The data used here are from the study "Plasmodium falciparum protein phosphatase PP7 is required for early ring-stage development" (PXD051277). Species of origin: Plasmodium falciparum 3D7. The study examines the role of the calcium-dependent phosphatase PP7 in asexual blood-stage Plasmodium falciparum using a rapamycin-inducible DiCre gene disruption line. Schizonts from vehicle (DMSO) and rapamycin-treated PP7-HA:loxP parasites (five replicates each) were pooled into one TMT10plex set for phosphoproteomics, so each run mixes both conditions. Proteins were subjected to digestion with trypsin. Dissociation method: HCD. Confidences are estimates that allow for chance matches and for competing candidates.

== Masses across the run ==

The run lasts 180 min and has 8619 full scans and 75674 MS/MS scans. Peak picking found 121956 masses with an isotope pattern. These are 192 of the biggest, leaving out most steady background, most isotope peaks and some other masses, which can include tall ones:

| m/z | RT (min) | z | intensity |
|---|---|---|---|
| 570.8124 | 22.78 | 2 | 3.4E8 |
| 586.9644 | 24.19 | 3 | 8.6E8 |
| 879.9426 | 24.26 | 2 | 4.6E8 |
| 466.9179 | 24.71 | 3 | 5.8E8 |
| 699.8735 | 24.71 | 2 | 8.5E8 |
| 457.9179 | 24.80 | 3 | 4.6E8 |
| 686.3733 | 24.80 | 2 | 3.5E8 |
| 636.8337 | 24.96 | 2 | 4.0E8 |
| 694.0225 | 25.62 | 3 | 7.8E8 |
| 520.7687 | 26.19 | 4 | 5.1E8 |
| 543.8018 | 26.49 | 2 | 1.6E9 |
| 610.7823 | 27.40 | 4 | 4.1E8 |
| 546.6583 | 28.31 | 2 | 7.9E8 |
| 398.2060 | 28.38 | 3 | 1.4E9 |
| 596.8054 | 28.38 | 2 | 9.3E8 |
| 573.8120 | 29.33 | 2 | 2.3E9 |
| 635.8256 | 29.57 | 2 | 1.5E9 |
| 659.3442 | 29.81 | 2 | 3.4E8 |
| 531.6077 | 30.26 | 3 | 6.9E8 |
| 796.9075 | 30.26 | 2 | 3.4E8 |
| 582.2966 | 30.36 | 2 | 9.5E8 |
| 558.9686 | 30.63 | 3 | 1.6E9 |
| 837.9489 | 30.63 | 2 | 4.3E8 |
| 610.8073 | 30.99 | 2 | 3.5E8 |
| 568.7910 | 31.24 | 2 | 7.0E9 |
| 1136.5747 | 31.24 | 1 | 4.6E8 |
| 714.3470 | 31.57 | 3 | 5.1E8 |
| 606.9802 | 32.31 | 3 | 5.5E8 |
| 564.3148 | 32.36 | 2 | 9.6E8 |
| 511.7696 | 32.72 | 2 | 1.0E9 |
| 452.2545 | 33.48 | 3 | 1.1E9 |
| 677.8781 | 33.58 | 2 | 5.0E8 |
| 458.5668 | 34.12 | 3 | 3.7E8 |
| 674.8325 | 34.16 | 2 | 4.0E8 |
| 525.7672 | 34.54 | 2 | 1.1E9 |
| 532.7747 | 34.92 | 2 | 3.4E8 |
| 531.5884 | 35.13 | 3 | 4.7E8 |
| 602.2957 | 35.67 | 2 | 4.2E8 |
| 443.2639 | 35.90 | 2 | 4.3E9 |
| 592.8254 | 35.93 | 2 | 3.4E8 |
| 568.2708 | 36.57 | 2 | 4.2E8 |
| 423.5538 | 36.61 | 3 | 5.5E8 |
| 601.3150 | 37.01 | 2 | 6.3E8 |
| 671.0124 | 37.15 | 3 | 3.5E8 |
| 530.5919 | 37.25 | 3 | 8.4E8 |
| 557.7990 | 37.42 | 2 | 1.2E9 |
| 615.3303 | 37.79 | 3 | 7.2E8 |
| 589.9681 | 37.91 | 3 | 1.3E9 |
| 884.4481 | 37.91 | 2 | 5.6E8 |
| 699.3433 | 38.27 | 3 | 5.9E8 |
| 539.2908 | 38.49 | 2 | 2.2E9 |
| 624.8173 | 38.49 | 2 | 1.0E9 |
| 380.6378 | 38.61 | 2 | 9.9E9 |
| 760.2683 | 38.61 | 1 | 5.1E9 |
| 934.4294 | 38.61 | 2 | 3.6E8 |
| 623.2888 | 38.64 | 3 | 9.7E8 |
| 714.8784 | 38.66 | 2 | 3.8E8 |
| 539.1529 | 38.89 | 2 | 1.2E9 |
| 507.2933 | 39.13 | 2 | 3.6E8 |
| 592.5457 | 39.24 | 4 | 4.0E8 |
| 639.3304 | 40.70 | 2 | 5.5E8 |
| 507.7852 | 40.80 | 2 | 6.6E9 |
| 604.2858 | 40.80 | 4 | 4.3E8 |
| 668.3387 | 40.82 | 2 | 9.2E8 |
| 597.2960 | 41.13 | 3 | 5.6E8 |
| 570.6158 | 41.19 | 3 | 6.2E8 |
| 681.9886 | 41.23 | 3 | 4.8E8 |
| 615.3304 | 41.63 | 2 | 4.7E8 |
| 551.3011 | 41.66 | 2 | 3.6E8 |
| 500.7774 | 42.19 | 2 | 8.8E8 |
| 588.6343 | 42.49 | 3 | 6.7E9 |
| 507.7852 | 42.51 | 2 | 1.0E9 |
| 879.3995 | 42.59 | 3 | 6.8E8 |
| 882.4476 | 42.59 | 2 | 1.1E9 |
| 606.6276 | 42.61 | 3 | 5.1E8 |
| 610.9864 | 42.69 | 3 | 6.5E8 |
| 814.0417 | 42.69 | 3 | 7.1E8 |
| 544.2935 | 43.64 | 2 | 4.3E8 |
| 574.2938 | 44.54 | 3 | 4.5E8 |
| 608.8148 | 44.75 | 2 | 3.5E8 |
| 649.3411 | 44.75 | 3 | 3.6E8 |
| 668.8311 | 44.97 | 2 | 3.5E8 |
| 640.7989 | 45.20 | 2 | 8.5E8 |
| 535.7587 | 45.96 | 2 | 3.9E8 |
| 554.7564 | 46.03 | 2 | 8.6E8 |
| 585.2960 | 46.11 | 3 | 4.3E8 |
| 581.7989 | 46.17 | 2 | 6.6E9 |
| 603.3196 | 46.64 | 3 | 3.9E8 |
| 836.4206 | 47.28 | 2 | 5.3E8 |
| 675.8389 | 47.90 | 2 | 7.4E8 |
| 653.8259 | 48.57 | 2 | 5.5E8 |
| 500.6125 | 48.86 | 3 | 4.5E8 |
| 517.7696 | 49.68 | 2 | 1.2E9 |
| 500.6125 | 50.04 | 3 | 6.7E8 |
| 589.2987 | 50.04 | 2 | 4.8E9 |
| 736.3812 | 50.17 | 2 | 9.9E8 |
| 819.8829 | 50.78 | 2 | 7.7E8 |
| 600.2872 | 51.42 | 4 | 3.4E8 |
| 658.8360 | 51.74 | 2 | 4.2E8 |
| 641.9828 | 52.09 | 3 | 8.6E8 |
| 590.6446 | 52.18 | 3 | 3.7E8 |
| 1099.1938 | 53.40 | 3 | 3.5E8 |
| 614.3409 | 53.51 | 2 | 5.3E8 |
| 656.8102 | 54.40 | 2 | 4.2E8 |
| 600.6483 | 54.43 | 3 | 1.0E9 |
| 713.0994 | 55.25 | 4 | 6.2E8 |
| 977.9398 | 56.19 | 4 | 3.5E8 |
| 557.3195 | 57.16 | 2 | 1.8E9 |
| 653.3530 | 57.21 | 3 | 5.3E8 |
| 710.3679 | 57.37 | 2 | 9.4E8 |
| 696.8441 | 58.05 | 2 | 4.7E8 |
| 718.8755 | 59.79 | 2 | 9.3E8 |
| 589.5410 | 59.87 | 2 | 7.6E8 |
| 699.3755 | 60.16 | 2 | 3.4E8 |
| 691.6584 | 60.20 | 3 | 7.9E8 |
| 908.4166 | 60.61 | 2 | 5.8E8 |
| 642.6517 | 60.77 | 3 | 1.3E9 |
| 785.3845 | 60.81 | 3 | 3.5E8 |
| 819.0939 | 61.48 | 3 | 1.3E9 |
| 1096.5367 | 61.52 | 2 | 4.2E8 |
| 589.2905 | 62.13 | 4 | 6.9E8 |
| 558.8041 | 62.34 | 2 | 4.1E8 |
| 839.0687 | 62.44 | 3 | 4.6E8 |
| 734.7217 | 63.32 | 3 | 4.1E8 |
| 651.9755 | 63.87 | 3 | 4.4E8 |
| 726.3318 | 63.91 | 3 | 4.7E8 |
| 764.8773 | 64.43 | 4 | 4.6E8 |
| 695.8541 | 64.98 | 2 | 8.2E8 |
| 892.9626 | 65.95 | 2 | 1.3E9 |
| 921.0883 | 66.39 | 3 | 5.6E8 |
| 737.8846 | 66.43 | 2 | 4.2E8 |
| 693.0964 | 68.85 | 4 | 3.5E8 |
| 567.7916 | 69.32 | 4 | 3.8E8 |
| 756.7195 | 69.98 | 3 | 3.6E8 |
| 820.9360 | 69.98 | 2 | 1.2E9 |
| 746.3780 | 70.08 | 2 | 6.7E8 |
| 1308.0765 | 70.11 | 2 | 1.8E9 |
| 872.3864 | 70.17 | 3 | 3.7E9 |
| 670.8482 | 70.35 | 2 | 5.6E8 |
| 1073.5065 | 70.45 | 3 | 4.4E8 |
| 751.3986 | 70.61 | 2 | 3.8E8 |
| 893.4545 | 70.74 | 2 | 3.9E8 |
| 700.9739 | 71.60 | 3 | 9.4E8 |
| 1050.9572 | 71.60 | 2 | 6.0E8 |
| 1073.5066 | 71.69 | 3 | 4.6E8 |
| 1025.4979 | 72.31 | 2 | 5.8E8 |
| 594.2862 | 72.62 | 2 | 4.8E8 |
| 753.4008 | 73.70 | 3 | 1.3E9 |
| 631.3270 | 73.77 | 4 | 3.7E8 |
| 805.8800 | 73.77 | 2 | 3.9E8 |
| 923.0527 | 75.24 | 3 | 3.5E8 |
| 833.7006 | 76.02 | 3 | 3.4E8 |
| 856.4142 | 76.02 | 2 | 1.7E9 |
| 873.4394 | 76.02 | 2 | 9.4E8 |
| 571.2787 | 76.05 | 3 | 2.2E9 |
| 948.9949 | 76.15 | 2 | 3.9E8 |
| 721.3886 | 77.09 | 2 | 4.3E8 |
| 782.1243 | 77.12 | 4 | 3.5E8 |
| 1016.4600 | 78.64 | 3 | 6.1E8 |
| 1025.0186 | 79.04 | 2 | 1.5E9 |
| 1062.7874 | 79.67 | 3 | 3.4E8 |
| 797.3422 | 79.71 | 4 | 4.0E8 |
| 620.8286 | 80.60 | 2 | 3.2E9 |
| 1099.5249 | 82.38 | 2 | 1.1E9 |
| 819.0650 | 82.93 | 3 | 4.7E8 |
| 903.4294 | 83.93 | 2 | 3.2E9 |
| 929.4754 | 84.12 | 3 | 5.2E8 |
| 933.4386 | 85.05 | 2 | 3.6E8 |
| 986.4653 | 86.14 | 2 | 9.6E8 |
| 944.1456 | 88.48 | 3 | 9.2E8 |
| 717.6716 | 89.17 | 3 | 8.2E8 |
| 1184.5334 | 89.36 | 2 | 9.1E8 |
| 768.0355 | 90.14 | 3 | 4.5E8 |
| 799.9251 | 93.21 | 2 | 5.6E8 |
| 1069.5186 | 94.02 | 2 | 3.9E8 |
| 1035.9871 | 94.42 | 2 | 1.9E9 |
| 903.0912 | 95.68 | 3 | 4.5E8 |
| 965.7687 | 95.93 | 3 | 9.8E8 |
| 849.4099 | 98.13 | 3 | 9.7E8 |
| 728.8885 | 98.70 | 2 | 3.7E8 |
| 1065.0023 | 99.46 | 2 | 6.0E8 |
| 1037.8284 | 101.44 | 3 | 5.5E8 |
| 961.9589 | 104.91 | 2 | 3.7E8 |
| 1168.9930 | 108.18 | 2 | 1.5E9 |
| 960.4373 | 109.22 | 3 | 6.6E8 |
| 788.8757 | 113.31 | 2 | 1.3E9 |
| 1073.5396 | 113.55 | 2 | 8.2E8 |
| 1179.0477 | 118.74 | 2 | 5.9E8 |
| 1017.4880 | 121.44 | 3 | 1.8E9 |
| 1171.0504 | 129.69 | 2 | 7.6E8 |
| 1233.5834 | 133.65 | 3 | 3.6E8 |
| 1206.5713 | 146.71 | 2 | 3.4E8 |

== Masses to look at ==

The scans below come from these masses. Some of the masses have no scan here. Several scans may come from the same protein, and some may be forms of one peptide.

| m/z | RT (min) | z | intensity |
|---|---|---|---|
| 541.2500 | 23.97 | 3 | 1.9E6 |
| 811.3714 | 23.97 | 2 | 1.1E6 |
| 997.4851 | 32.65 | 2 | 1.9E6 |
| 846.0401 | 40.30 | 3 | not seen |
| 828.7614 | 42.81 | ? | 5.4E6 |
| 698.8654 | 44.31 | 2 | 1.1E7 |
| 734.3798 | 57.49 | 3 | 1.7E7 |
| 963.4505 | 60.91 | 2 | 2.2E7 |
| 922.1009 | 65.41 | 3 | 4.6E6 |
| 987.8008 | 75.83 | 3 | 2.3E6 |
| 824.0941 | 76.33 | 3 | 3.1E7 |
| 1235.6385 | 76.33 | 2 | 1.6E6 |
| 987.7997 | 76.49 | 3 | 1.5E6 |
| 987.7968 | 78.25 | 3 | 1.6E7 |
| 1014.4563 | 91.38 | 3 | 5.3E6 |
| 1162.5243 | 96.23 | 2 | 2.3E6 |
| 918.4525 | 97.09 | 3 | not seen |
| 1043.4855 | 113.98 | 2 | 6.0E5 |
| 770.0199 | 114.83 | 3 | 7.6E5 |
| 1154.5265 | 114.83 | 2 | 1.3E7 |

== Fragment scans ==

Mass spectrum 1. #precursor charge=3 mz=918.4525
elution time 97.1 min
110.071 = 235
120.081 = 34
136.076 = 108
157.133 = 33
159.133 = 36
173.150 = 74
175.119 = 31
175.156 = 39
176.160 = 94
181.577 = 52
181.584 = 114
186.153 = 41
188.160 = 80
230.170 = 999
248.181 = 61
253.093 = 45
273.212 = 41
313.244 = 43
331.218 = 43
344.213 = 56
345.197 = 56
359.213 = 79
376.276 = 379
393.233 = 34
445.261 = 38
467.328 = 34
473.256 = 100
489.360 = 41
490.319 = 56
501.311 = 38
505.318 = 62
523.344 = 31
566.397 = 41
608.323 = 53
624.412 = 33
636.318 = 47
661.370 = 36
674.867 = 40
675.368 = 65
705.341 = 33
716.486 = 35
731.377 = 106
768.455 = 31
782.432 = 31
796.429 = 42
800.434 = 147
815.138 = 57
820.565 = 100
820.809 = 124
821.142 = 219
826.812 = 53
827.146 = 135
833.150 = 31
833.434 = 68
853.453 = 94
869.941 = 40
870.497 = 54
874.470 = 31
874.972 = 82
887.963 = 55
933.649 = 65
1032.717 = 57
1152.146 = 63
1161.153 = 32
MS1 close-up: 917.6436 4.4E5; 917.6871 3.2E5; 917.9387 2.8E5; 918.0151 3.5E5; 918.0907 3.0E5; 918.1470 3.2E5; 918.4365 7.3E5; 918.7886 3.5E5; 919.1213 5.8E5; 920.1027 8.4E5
Candidate: (tmt)-NTNNEM(ox)S(ph)EM(ox)NNVTLK(tmt)SK(tmt) (65%); else (tmt)-NTNNEM(ox)SEM(ox)NNVT(ph)LK(tmt)SK(tmt) (25%)
Source protein: Zinc finger protein, putative (PF3D7_1433400, Q8ILC9)
Peaks accounted for (top candidate):
230.170: tag ion
344.213: b1+
376.276: y1+
445.261: b2+
467.328: y4++
624.412: y7++
820.565: y3+
933.649: y4+

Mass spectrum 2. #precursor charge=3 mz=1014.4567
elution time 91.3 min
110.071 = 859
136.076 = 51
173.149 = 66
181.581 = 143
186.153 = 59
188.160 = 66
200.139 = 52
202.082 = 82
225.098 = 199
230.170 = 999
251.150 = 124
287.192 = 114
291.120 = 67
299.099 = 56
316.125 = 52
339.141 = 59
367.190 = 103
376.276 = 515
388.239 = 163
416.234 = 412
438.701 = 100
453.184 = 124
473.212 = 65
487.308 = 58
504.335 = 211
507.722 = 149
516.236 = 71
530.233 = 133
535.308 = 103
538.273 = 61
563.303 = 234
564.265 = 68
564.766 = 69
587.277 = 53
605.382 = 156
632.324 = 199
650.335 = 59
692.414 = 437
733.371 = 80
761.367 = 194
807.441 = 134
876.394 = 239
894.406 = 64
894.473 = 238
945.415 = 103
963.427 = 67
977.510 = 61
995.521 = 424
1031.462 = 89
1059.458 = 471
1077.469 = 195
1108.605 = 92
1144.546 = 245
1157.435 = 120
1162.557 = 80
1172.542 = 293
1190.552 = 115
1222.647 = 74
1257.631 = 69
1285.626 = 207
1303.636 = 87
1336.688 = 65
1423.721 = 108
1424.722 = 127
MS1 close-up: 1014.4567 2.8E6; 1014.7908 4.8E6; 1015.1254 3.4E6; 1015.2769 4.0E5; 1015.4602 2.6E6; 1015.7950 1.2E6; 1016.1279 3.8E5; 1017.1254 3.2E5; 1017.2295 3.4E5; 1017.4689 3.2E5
Candidate: (tmt)-GEFSEDS(ph)NIIHS(ph)NNITSDSTQK(tmt) (75%); else (tmt)-GEFS(ph)EDSNIIHS(ph)NNITSDSTQK(tmt) (25%)
Source protein: Zinc finger protein, putative (PF3D7_1433400, Q8ILC9)
Peaks accounted for (top candidate):
110.071: imm H
230.170: tag ion
251.150: internal IH
287.192: b1+
376.276: y1+
388.239: a2+
416.234: b2+
487.308: y2-NH3+
504.335: y2+
535.308: a3+
563.303: b3+
605.382: y3+
632.324: b4-H2O+
650.335: b4+
692.414: y4+
761.367: b5-H2O+
807.441: y5+
876.394: b6-H2O+
894.406: b6+
894.473: y6+
963.427: b7-H3PO4+
977.510: y7-H2O+
995.521: y7+
1077.469: b8-H3PO4+
1108.605: y8+
1157.435: b8-H2O+
1190.552: b9-H3PO4+
1222.647: y9+
1303.636: b10-H3PO4+
1336.688: y10+

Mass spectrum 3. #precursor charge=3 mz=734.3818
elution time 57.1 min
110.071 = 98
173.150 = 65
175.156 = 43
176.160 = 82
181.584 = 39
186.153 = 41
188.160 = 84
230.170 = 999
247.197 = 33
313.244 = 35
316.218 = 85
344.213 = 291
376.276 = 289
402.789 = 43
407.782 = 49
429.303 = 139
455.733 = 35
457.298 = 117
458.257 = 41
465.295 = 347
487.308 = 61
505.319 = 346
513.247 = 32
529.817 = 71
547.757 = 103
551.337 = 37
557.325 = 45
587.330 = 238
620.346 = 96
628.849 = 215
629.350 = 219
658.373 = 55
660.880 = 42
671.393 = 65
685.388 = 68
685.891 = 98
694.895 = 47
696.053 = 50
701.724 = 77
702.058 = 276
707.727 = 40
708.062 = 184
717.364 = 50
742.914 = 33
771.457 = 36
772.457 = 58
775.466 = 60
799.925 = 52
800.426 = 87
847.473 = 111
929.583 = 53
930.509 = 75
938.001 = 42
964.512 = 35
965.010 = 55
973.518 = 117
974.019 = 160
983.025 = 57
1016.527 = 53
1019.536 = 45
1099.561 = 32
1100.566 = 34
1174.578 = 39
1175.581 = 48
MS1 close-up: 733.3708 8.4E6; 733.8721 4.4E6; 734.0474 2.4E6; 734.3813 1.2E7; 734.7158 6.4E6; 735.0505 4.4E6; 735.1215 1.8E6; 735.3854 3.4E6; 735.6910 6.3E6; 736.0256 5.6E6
Candidate: (tmt)-NIK(tmt)DEDT(ph)INDEK(tmt) (99%)
Source protein: Zinc finger protein, putative (PF3D7_1433400, Q8ILC9)
Peaks accounted for:
230.170: tag ion
316.218: a1+
344.213: b1+
376.276: y1+
407.782: b3++
429.303: a2+
457.298: b2+
465.295: b4++
487.308: y2-H2O+
505.319: y2+
529.817: b5++
587.330: b6++
620.346: y3+
628.849: b7-H3PO4++
629.350: b7-H3PO4++ isotope
685.388: b8-H3PO4++
685.891: b8-H3PO4++ isotope
701.724: parent-H3PO4+++
717.364: y4-NH3+
799.925: b10-H3PO4++
800.426: b10-H3PO4++ isotope
847.473: y5+
929.583: b4+
930.509: y6-H3PO4+
1174.578: y8-H3PO4+
1175.581: y8-H3PO4+ isotope

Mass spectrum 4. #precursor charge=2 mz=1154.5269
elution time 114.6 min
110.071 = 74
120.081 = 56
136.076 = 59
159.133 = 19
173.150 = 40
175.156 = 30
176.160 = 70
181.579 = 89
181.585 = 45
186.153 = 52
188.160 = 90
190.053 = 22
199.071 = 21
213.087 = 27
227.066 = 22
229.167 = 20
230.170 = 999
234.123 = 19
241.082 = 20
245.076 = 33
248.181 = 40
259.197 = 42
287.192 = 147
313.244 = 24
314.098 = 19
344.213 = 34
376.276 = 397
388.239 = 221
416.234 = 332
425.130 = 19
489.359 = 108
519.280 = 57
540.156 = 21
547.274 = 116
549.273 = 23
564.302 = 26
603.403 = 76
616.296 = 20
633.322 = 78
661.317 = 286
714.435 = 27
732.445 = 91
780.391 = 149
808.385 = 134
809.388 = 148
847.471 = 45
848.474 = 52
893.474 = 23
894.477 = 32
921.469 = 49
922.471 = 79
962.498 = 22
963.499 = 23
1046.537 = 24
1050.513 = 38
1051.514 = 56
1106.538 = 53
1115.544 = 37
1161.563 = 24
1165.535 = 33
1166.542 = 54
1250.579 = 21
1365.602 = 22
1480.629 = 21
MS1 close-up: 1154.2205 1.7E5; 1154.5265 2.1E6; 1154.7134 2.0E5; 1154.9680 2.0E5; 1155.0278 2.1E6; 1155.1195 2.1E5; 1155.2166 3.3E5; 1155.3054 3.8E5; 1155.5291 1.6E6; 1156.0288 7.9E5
Candidate: (tmt)-GEMNFLEDT(ph)DDENLK(tmt) (99%)
Source protein: Zinc finger protein, putative (PF3D7_1433400, Q8ILC9)
Peaks accounted for:
120.081: imm F
227.066: internal ED-H2O
230.170: tag ion
245.076: internal ED
259.197: a1+
287.192: b1+
376.276: y1+
388.239: a2+
416.234: b2+
489.359: y2+
519.280: a3+
547.274: b3+
603.403: y3+
633.322: a4+
661.317: b4+
714.435: y4-H2O+
732.445: y4+
780.391: a5+
808.385: b5+
847.471: y5+
893.474: a6+
921.469: b6+
962.498: y6+
963.499: y6+ isotope
1050.513: b7+
1165.535: b8+

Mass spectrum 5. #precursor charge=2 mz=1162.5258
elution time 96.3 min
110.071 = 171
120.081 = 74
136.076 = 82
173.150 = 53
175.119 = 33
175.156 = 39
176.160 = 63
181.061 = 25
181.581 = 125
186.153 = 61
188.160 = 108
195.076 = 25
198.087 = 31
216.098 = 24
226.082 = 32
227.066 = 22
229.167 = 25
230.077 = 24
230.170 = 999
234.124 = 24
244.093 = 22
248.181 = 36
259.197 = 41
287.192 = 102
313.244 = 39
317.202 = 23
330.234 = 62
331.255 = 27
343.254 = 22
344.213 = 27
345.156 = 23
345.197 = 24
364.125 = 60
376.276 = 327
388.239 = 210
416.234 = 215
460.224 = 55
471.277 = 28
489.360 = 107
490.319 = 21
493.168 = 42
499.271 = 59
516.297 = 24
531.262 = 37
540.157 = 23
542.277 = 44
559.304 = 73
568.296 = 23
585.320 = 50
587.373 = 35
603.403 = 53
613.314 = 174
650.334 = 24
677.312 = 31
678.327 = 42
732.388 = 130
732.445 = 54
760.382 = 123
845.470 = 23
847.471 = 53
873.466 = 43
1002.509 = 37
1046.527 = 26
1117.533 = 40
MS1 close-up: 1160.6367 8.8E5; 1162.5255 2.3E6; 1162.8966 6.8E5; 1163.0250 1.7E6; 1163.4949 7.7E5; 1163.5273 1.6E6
Relative to scan 4, this peptide measures about 16.00 Da heavier. The peaks in common include scan 4's b1+, b2+, y1+, y2+, y3+, y4+ and y5+. Moved by the same mass: that scan's b4+ to 677.312.
Candidate: (tmt)-GEM(ox)NFLEDT(ph)DDENLK(tmt) (99%)
Source protein: Zinc finger protein, putative (PF3D7_1433400, Q8ILC9)
Peaks accounted for:
120.081: imm F
230.170: tag ion
259.197: a1+
287.192: b1+
376.276: y1+
388.239: a2+
416.234: b2+
489.360: y2+
499.271: b3-CH4SO+
603.403: y3+
613.314: b4-CH4SO+
677.312: b4+
732.445: y4+
760.382: b5-CH4SO+
847.471: y5+
873.466: b6-CH4SO+
1002.509: b7-CH4SO+
1117.533: b8-CH4SO+

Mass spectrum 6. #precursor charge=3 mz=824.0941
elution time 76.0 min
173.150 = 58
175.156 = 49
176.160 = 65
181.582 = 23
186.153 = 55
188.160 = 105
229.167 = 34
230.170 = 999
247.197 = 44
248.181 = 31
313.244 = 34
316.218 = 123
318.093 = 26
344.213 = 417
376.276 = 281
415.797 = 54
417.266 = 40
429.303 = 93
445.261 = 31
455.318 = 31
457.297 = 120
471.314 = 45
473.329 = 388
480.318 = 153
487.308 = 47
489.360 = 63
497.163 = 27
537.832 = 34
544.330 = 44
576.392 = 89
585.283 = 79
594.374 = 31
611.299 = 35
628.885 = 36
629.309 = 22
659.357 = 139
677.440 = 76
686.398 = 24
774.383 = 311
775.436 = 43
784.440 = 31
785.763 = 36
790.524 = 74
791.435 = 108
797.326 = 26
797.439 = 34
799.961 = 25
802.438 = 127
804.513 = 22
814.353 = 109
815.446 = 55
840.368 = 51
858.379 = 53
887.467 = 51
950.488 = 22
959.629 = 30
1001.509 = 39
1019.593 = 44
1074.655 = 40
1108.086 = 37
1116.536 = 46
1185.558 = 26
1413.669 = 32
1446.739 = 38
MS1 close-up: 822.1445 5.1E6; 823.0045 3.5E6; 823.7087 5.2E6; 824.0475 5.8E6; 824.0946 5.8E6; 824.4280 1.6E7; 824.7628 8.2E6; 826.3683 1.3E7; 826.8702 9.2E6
Candidate: (tmt)-NISDDINDS(ph)IDEK(tmt)PK(tmt) (99%)
Source protein: Zinc finger protein, putative (PF3D7_1433400, Q8ILC9)
Peaks accounted for:
230.170: tag ion
316.218: a1+
318.093: internal SDD
344.213: b1+
376.276: y1+
415.797: y3++
429.303: a2+
455.318: y2-H2O+
457.297: b2+
471.314: y4-H2O++
473.329: y2+
480.318: y4++
487.308: internal EK(tmt)
537.832: y5++
544.330: b3+
594.374: y6++
628.885: y7-H3PO4++
659.357: b4+
686.398: y8-H3PO4++
774.383: b5+
791.435: parent-H3PO4+++
799.961: y10-H3PO4++
887.467: b6+
950.488: b13-H3PO4++
959.629: y4+
1001.509: b7+
1074.655: y5+
1116.536: b8+
1185.558: b9-H3PO4+
1413.669: b11-H3PO4+

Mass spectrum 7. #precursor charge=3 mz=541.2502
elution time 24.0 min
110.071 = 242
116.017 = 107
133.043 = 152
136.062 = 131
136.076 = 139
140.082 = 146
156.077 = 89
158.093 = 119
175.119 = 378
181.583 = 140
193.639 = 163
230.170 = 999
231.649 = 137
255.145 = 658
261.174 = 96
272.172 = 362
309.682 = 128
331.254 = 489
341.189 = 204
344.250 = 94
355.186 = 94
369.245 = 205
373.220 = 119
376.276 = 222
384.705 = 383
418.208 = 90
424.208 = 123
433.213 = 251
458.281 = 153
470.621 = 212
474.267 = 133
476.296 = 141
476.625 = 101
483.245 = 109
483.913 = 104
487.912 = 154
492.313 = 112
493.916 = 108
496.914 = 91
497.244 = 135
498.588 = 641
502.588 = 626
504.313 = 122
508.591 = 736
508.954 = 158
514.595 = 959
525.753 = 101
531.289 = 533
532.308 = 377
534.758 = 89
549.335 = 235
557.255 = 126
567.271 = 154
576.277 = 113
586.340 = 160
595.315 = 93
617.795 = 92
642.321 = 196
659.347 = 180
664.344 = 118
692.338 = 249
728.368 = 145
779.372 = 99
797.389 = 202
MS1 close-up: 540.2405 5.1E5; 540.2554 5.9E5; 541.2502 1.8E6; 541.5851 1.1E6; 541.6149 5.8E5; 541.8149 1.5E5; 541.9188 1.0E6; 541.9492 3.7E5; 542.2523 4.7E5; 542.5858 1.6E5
Candidate: (tmt)-RYC(cam)SS(ph)QGTTPR (98%)
Source protein: Zinc finger protein, putative (PF3D7_1433400, Q8ILC9)
Peaks accounted for:
133.043: imm C(cam)
136.076: imm Y
158.093: y1-NH3+
175.119: y1+
193.639: b1++
230.170: tag ion
255.145: y2-NH3+
272.172: y2+
355.186: b3++
373.220: y3+
433.213: b5-H3PO4++
474.267: y4+
497.244: b6-H3PO4++
508.591: parent-H3PO4+++
525.753: b7-H3PO4++
531.289: y5+
532.308: b2-NH3+
549.335: b2+
576.277: b8-H3PO4++
642.321: y6-NH3+
659.347: y6+
692.338: b3-NH3+
728.368: y7-H3PO4+
779.372: b4-NH3+

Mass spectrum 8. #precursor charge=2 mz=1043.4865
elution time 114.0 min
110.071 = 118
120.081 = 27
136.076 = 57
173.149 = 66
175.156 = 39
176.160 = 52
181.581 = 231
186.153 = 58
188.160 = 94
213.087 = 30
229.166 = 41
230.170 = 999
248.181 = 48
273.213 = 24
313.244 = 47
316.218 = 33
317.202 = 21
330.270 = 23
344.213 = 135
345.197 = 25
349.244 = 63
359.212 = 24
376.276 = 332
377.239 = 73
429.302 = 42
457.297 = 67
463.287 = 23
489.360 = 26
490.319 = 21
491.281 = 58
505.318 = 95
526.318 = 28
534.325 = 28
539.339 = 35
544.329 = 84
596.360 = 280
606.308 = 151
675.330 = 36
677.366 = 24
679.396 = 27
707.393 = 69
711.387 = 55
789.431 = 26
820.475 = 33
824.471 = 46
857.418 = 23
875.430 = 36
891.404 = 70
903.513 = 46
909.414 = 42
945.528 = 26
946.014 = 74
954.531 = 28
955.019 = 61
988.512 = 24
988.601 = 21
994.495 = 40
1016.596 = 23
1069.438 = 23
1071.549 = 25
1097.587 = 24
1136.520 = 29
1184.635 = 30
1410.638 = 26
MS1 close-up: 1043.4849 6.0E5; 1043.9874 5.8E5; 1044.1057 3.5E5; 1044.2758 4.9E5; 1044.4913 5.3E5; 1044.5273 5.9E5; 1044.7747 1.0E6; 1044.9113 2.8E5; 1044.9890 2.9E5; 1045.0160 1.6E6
Candidate: (tmt)-FNDSTDC(cam)LLN(deam)GY(ph)K(tmt) (40%); else (tmt)-FNDS(ph)TDC(cam)LLNGYK(tmt) via the M+1 peak (10%); else (tmt)-FNDST(ph)DC(cam)LLNGYK(tmt) via the M+1 peak (5%)
Source protein: Zinc finger protein, putative (PF3D7_1433400, Q8ILC9), if the peptide is right
Peaks accounted for (top candidate):
120.081: imm F
136.076: imm Y
230.170: tag ion
349.244: a1+
376.276: y1+
377.239: b1+
463.287: a2+
491.281: b2+
606.308: b3+
675.330: b4-H2O+
891.404: b6-H2O+
909.414: b6+
994.495: parent-H3PO4++
1069.438: b7+
1410.638: b10+

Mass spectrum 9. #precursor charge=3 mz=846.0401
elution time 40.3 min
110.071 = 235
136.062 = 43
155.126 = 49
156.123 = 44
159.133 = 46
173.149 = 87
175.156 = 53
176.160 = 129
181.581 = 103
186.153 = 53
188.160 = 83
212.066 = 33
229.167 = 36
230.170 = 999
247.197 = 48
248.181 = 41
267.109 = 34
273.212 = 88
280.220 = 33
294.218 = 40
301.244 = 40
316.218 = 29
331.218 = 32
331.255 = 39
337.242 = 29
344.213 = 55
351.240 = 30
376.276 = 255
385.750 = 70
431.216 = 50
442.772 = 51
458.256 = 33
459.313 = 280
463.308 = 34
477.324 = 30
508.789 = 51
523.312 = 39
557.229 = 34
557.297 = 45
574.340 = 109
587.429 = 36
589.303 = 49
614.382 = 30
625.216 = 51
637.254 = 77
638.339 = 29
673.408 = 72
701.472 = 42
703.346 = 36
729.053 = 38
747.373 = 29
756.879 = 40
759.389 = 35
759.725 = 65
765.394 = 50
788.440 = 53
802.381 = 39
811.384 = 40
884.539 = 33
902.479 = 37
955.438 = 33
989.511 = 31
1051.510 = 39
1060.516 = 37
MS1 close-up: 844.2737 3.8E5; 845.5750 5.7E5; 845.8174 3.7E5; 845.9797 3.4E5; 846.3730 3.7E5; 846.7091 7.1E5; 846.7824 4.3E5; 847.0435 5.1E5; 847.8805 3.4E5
Candidate: (tmt)-K(tmt)NS(ph)NC(cam)SSSS(ph)NDVDM(ox)K(tmt) (25%); else (tmt)-K(tmt)NS(ph)NC(cam)SS(ph)SSNDVDM(ox)K(tmt) (20%); else (tmt)-K(tmt)NS(ph)NC(cam)SSS(ph)SNDVDM(ox)K(tmt) (20%); else (tmt)-K(tmt)NS(ph)NC(cam)S(ph)SSSNDVDM(ox)K(tmt) (20%)
Source protein: Zinc finger protein, putative (PF3D7_1433400, Q8ILC9)
Peaks accounted for (top candidate):
230.170: tag ion
294.218: b1++
351.240: b2++
376.276: y1+
385.750: b3-H3PO4++
442.772: b4-H3PO4++
459.313: y2-CH4SO+
523.312: y2+
574.340: y3-CH4SO+
587.429: b1+
638.339: y3+
673.408: y4-CH4SO+
701.472: b2+
788.440: y5-CH4SO+
884.539: b4-H3PO4+
902.479: y6-CH4SO+

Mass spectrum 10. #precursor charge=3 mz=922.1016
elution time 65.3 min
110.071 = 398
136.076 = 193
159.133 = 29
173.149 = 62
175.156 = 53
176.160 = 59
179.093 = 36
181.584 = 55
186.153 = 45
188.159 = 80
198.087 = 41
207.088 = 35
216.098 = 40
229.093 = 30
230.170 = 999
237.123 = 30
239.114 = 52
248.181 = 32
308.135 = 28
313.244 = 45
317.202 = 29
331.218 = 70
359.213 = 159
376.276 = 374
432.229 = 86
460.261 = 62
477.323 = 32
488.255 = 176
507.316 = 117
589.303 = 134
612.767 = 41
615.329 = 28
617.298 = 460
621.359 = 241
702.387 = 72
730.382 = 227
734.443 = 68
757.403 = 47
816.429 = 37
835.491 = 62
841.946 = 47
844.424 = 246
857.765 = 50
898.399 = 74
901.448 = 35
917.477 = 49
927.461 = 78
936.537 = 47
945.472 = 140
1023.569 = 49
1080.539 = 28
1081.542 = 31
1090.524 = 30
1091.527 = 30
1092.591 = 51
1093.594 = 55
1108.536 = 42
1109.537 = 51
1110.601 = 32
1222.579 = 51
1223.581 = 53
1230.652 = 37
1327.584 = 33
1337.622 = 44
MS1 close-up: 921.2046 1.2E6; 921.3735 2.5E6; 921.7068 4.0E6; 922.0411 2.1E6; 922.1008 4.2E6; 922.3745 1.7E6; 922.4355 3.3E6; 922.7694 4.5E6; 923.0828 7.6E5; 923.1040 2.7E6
Candidate: (tmt)-EEEINTYNNTHS(ph)STTINMK(tmt) (65%); else (tmt)-EEEINTYNNT(ph)HSSTTINMK(tmt) (30%)
Source protein: Zinc finger protein, putative (PF3D7_1433400, Q8ILC9)
Peaks accounted for (top candidate):
110.071: imm H
136.076: imm Y
198.087: internal NT-H2O
216.098: internal NT
229.093: internal NN
230.170: tag ion
239.114: internal TH
331.218: a1+
359.213: b1+
376.276: y1+
460.261: a2+
488.255: b2+
507.316: y2+
589.303: a3+
615.329: y9-H3PO4++
617.298: b3+
621.359: y3+
702.387: a4+
730.382: b4+
734.443: y4+
816.429: a5+
835.491: y5+
844.424: b5+
917.477: a6+
927.461: b6-H2O+
936.537: y6+
945.472: b6+
1023.569: y7+
1080.539: a7+
1081.542: a7+ isotope
1090.524: b7-H2O+
1091.527: b7-H2O+ isotope
1092.591: y8-H3PO4+
1093.594: y8-H3PO4+ isotope
1108.536: b7+
1109.537: b7+ isotope
1222.579: b8+
1223.581: b8+ isotope

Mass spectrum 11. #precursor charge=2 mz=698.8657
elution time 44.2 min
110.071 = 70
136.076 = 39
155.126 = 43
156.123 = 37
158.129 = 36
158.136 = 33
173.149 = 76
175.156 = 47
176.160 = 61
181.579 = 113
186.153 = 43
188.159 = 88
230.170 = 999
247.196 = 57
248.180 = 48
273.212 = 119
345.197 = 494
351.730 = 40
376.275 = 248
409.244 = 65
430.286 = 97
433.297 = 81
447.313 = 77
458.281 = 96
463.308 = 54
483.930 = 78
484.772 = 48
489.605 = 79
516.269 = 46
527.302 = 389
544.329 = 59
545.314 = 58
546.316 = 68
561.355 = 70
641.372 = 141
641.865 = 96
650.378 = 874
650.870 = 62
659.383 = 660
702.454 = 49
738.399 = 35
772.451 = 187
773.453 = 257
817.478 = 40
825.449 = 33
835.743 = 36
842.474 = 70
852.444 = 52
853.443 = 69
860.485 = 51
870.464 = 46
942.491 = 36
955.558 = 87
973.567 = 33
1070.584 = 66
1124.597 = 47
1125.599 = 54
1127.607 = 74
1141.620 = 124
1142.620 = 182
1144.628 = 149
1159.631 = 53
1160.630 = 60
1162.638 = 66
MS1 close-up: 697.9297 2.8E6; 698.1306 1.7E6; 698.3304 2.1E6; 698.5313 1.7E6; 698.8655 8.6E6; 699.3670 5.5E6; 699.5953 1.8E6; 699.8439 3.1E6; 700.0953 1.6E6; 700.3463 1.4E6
Candidate: (tmt)-DIS(ph)PNNAK(tmt) (99%)
Source protein: Zinc finger protein, putative (PF3D7_1433400, Q8ILC9)
Peaks accounted for:
230.170: tag ion
345.197: b1+
376.275: y1+
430.286: a2+
447.313: y2+
458.281: b2+
527.302: b3-H3PO4+
544.329: y3-NH3+
561.355: y3+
738.399: b5-H3PO4+
772.451: y5+
852.444: b6-H3PO4+

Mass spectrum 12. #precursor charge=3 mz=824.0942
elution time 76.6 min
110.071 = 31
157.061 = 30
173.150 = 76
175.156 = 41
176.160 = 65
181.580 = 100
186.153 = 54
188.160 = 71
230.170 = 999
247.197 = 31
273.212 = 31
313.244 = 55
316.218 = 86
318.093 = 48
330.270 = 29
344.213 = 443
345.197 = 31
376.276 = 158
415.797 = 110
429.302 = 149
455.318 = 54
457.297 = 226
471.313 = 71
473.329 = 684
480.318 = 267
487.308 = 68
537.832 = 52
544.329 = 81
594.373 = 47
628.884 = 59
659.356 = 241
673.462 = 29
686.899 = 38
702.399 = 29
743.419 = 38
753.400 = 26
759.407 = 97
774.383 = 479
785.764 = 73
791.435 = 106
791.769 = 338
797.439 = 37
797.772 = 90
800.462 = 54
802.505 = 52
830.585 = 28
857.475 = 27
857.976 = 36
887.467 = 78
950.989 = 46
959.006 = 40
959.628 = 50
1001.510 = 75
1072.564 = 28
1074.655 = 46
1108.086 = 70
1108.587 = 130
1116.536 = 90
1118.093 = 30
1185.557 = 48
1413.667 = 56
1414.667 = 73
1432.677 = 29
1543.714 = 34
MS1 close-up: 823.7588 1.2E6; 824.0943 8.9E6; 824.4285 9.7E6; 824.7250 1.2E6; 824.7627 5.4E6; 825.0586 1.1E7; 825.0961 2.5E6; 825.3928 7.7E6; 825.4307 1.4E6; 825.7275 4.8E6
The same precursor as scan 6. Recurring here: that scan's y1+, y2+, y3++, y4+, y4++, y5+, y5++ and y6++.
Candidate: (tmt)-NISDDINDS(ph)IDEK(tmt)PK(tmt) (99%)
Source protein: Zinc finger protein, putative (PF3D7_1433400, Q8ILC9)
Peaks accounted for:
230.170: tag ion
316.218: a1+
318.093: internal SDD
344.213: b1+
376.276: y1+
415.797: y3++
429.302: a2+
455.318: y2-H2O+
457.297: b2+
471.313: y4-H2O++
473.329: y2+
480.318: y4++
487.308: internal EK(tmt)
537.832: y5++
544.329: b3+
594.373: y6++
628.884: y7-H3PO4++
659.356: b4+
743.419: y9-H3PO4++
774.383: b5+
791.435: parent-H3PO4+++
830.585: y3+
857.475: y11-H3PO4++
857.976: y11-H3PO4++ isotope
887.467: b6+
959.628: y4+
1001.510: b7+
1074.655: y5+
1116.536: b8+
1185.557: b9-H3PO4+
1413.667: b11-H3PO4+
1414.667: b11-H3PO4+ isotope

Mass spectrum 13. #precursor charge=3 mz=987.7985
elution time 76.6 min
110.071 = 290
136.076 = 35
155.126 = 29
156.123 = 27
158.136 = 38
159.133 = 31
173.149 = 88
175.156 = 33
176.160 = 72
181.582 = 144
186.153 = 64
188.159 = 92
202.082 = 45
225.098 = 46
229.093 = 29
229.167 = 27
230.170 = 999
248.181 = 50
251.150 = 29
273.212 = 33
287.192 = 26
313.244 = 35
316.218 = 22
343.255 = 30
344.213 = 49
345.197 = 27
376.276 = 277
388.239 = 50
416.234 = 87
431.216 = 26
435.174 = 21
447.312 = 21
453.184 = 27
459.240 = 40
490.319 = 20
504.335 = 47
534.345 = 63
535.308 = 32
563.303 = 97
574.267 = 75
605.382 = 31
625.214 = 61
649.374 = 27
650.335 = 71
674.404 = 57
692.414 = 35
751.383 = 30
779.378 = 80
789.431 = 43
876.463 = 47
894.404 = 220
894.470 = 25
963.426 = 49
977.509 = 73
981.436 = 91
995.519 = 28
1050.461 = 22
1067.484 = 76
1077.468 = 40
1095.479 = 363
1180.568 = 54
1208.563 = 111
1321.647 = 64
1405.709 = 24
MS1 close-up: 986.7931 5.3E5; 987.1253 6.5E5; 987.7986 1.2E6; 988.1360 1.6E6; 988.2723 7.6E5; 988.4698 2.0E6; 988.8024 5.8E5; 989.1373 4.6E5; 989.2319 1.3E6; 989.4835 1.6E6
Candidate: (tmt)-GEFSEDSNIIHS(ph)NNITSDSTQK(tmt) (65%); else (tmt)-GEFSEDSNIIHSNNIT(ph)SDSTQK(tmt) (15%); else (tmt)-GEFSEDSNIIHSNNITS(ph)DSTQK(tmt) (10%); else (tmt)-GEFSEDSNIIHSNNITSDS(ph)TQK(tmt) (10%)
Source protein: Zinc finger protein, putative (PF3D7_1433400, Q8ILC9)
Peaks accounted for (top candidate):
110.071: imm H
202.082: internal SN
229.093: internal NN
230.170: tag ion
251.150: internal IH
287.192: b1+
376.276: y1+
388.239: a2+
416.234: b2+
504.335: y2+
535.308: a3+
563.303: b3+
605.382: y3+
650.335: b4+
674.404: y4-H2O+
692.414: y4+
751.383: a5+
779.378: b5+
789.431: y5-H2O+
876.463: y6-H2O+
894.404: b6+
894.470: y6+
963.426: b7-H2O+
977.509: y7-H2O+
981.436: b7+
995.519: y7+
1067.484: a8+
1077.468: b8-H2O+
1095.479: b8+
1180.568: a9+
1208.563: b9+
1321.647: b10+
1405.709: y11-H3PO4+

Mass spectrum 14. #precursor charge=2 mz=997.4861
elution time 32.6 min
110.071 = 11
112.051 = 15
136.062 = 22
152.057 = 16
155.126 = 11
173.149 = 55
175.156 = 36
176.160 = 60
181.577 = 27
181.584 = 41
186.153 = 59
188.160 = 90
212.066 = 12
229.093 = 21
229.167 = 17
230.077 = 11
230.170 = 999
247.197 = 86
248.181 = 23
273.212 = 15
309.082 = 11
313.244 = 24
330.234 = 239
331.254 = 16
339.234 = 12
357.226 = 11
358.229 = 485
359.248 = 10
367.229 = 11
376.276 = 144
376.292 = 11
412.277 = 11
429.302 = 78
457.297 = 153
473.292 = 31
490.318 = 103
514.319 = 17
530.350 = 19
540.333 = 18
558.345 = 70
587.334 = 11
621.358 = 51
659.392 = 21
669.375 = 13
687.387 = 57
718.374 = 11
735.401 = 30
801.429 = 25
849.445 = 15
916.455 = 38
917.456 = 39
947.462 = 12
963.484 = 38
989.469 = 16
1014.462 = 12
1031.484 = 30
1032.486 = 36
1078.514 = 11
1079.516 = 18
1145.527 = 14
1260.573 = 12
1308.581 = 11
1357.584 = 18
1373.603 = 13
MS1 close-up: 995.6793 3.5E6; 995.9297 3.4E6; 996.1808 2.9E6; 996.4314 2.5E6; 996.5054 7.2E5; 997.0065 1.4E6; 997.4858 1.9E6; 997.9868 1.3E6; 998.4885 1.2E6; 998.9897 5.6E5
Candidate: (tmt)-QVTENDDNNNMNK(tmt) (99%)
Source protein: Zinc finger protein, putative (PF3D7_1433400, Q8ILC9)
Peaks accounted for:
229.093: internal NN
230.077: internal ND
230.170: tag ion
330.234: a1+
358.229: b1+
359.248: y1-NH3+
376.276: y1+
429.302: a2+
457.297: b2+
473.292: y2-NH3+
490.318: y2+
530.350: a3+
540.333: b3-H2O+
558.345: b3+
621.358: y3+
659.392: a4+
669.375: b4-H2O+
687.387: b4+
718.374: y4-NH3+
735.401: y4+
801.429: b5+
849.445: y5+
916.455: b6+
917.456: b6+ isotope
963.484: y6+
1014.462: b7-NH3+
1031.484: b7+
1032.486: b7+ isotope
1078.514: y7+
1145.527: b8+
1373.603: b10+

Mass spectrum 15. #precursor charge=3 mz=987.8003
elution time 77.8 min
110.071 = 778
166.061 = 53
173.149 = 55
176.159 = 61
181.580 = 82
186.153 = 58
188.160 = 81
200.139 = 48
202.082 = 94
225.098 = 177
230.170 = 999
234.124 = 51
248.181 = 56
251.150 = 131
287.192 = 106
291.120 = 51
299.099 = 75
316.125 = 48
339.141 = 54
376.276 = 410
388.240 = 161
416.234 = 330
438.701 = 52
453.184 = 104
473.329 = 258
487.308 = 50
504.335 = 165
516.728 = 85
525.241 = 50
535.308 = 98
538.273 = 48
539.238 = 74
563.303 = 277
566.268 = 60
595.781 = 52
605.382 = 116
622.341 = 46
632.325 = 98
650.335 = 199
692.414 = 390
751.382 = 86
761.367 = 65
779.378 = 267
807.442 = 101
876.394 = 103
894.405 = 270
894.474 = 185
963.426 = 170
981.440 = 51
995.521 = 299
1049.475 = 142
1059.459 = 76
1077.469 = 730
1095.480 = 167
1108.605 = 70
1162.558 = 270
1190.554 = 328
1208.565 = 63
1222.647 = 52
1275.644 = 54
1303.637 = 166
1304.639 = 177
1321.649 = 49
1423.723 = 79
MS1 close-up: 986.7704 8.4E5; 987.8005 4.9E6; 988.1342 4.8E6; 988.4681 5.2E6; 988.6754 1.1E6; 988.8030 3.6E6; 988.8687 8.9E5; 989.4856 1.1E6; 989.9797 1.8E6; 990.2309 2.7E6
Candidate: (tmt)-GEFSEDS(ph)NIIHSNNITSDSTQK(tmt) (70%); else (tmt)-GEFSEDSNIIHS(ph)NNITSDSTQK(tmt) (30%)
Source protein: Zinc finger protein, putative (PF3D7_1433400, Q8ILC9)
Peaks accounted for (top candidate):
110.071: imm H
202.082: internal SN
225.098: internal HS
230.170: tag ion
251.150: internal IH
287.192: b1+
316.125: internal SNN
339.141: internal HSN
376.276: y1+
388.240: a2+
416.234: b2+
453.184: internal HSNN
487.308: y2-NH3+
504.335: y2+
535.308: a3+
563.303: b3+
605.382: y3+
622.341: a4+
632.325: b4-H2O+
650.335: b4+
692.414: y4+
751.382: a5+
761.367: b5-H2O+
779.378: b5+
807.442: y5+
876.394: b6-H2O+
894.405: b6+
894.474: y6+
963.426: b7-H3PO4+
995.521: y7+
1077.469: b8-H3PO4+
1108.605: y8+
1190.554: b9-H3PO4+
1222.647: y9+
1303.637: b10-H3PO4+
1304.639: b10-H3PO4+ isotope
1423.723: y11+

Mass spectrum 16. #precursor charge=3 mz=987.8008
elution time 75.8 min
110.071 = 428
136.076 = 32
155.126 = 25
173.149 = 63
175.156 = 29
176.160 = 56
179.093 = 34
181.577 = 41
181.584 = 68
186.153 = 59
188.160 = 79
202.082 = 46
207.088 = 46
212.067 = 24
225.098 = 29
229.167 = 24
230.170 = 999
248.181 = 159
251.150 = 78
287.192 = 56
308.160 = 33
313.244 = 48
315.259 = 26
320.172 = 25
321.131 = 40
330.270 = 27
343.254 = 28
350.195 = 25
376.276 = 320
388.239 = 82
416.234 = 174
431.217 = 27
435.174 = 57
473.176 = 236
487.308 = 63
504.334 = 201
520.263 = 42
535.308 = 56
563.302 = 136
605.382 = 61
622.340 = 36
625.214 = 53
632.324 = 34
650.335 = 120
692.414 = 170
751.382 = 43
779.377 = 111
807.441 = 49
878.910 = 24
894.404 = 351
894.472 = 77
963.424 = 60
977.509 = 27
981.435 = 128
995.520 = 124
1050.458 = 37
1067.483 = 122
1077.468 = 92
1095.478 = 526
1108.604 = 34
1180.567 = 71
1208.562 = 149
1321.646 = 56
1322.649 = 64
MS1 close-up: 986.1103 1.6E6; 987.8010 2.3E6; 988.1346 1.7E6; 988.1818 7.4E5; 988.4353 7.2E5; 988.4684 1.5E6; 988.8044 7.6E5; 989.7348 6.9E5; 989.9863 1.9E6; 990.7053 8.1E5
Candidate: (tmt)-GEFSEDSNIIHS(ph)NNITSDSTQK(tmt) (99%)
Source protein: Zinc finger protein, putative (PF3D7_1433400, Q8ILC9)
Peaks accounted for:
110.071: imm H
202.082: internal SN
230.170: tag ion
251.150: internal IH
287.192: b1+
376.276: y1+
388.239: a2+
416.234: b2+
487.308: y2-NH3+
504.334: y2+
535.308: a3+
563.302: b3+
605.382: y3+
622.340: a4+
632.324: b4-H2O+
650.335: b4+
692.414: y4+
751.382: a5+
779.377: b5+
807.441: y5+
894.404: b6+
894.472: y6+
963.424: b7-H2O+
977.509: y7-H2O+
981.435: b7+
995.520: y7+
1067.483: a8+
1077.468: b8-H2O+
1095.478: b8+
1108.604: y8+
1180.567: a9+
1208.562: b9+
1321.646: b10+
1322.649: b10+ isotope

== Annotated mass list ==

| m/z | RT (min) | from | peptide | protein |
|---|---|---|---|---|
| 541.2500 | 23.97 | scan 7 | (tmt)-RYC(cam)SS(ph)QGTTPR | Zinc finger protein, putative (Q8ILC9) |
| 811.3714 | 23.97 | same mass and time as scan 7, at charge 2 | (tmt)-RYC(cam)SS(ph)QGTTPR | Zinc finger protein, putative (Q8ILC9) |
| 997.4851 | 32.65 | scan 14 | (tmt)-QVTENDDNNNMNK(tmt) | Zinc finger protein, putative (Q8ILC9) |
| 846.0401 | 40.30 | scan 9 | (tmt)-K(tmt)NS(ph)NC(cam)SSSS(ph)NDVDM(ox)K(tmt) (site uncertain) | Zinc finger protein, putative (Q8ILC9) |
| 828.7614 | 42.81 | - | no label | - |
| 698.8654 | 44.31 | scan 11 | (tmt)-DIS(ph)PNNAK(tmt) | Zinc finger protein, putative (Q8ILC9) |
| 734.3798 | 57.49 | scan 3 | (tmt)-NIK(tmt)DEDT(ph)INDEK(tmt) | Zinc finger protein, putative (Q8ILC9) |
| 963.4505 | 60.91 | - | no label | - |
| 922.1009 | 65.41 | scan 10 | (tmt)-EEEINTYNNTHS(ph)STTINMK(tmt) (site uncertain) | Zinc finger protein, putative (Q8ILC9) |
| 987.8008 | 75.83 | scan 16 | (tmt)-GEFSEDSNIIHS(ph)NNITSDSTQK(tmt) | Zinc finger protein, putative (Q8ILC9) |
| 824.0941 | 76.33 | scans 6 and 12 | (tmt)-NISDDINDS(ph)IDEK(tmt)PK(tmt) | Zinc finger protein, putative (Q8ILC9) |
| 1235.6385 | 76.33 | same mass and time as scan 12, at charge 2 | (tmt)-NISDDINDS(ph)IDEK(tmt)PK(tmt) | Zinc finger protein, putative (Q8ILC9) |
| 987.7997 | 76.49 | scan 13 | (tmt)-GEFSEDSNIIHS(ph)NNITSDSTQK(tmt) (site uncertain) | Zinc finger protein, putative (Q8ILC9) |
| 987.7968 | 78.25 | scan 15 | (tmt)-GEFSEDS(ph)NIIHSNNITSDSTQK(tmt) (site uncertain) | Zinc finger protein, putative (Q8ILC9) |
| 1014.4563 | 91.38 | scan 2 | (tmt)-GEFSEDS(ph)NIIHS(ph)NNITSDSTQK(tmt) (site uncertain) | Zinc finger protein, putative (Q8ILC9) |
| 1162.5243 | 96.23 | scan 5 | (tmt)-GEM(ox)NFLEDT(ph)DDENLK(tmt) | Zinc finger protein, putative (Q8ILC9) |
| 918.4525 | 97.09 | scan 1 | (tmt)-NTNNEM(ox)S(ph)EM(ox)NNVTLK(tmt)SK(tmt) (site uncertain) | Zinc finger protein, putative (Q8ILC9) |
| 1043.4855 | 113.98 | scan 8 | (tmt)-FNDSTDC(cam)LLN(deam)GY(ph)K(tmt) (only a guess) | Zinc finger protein, putative (Q8ILC9), if the peptide is right |
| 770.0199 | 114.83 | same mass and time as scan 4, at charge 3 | (tmt)-GEMNFLEDT(ph)DDENLK(tmt) | Zinc finger protein, putative (Q8ILC9) |
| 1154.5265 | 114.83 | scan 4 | (tmt)-GEMNFLEDT(ph)DDENLK(tmt) | Zinc finger protein, putative (Q8ILC9) |

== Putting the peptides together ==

- Scans 1, 2, 3, 4, 5, 6, 7, 9, 10, 11, 12, 13, 14, 15 and 16: 10 peptides of Zinc finger protein, putative (PF3D7_1433400, Q8ILC9). These scans cover residues 1963-1981, 2034-2045, 2548-2569, 2973-2989, 3215-3227, 3452-3477, 3765-3779, 3919-3926 and 3946-3960 of its 5757 residues. Scan 8 may belong here too.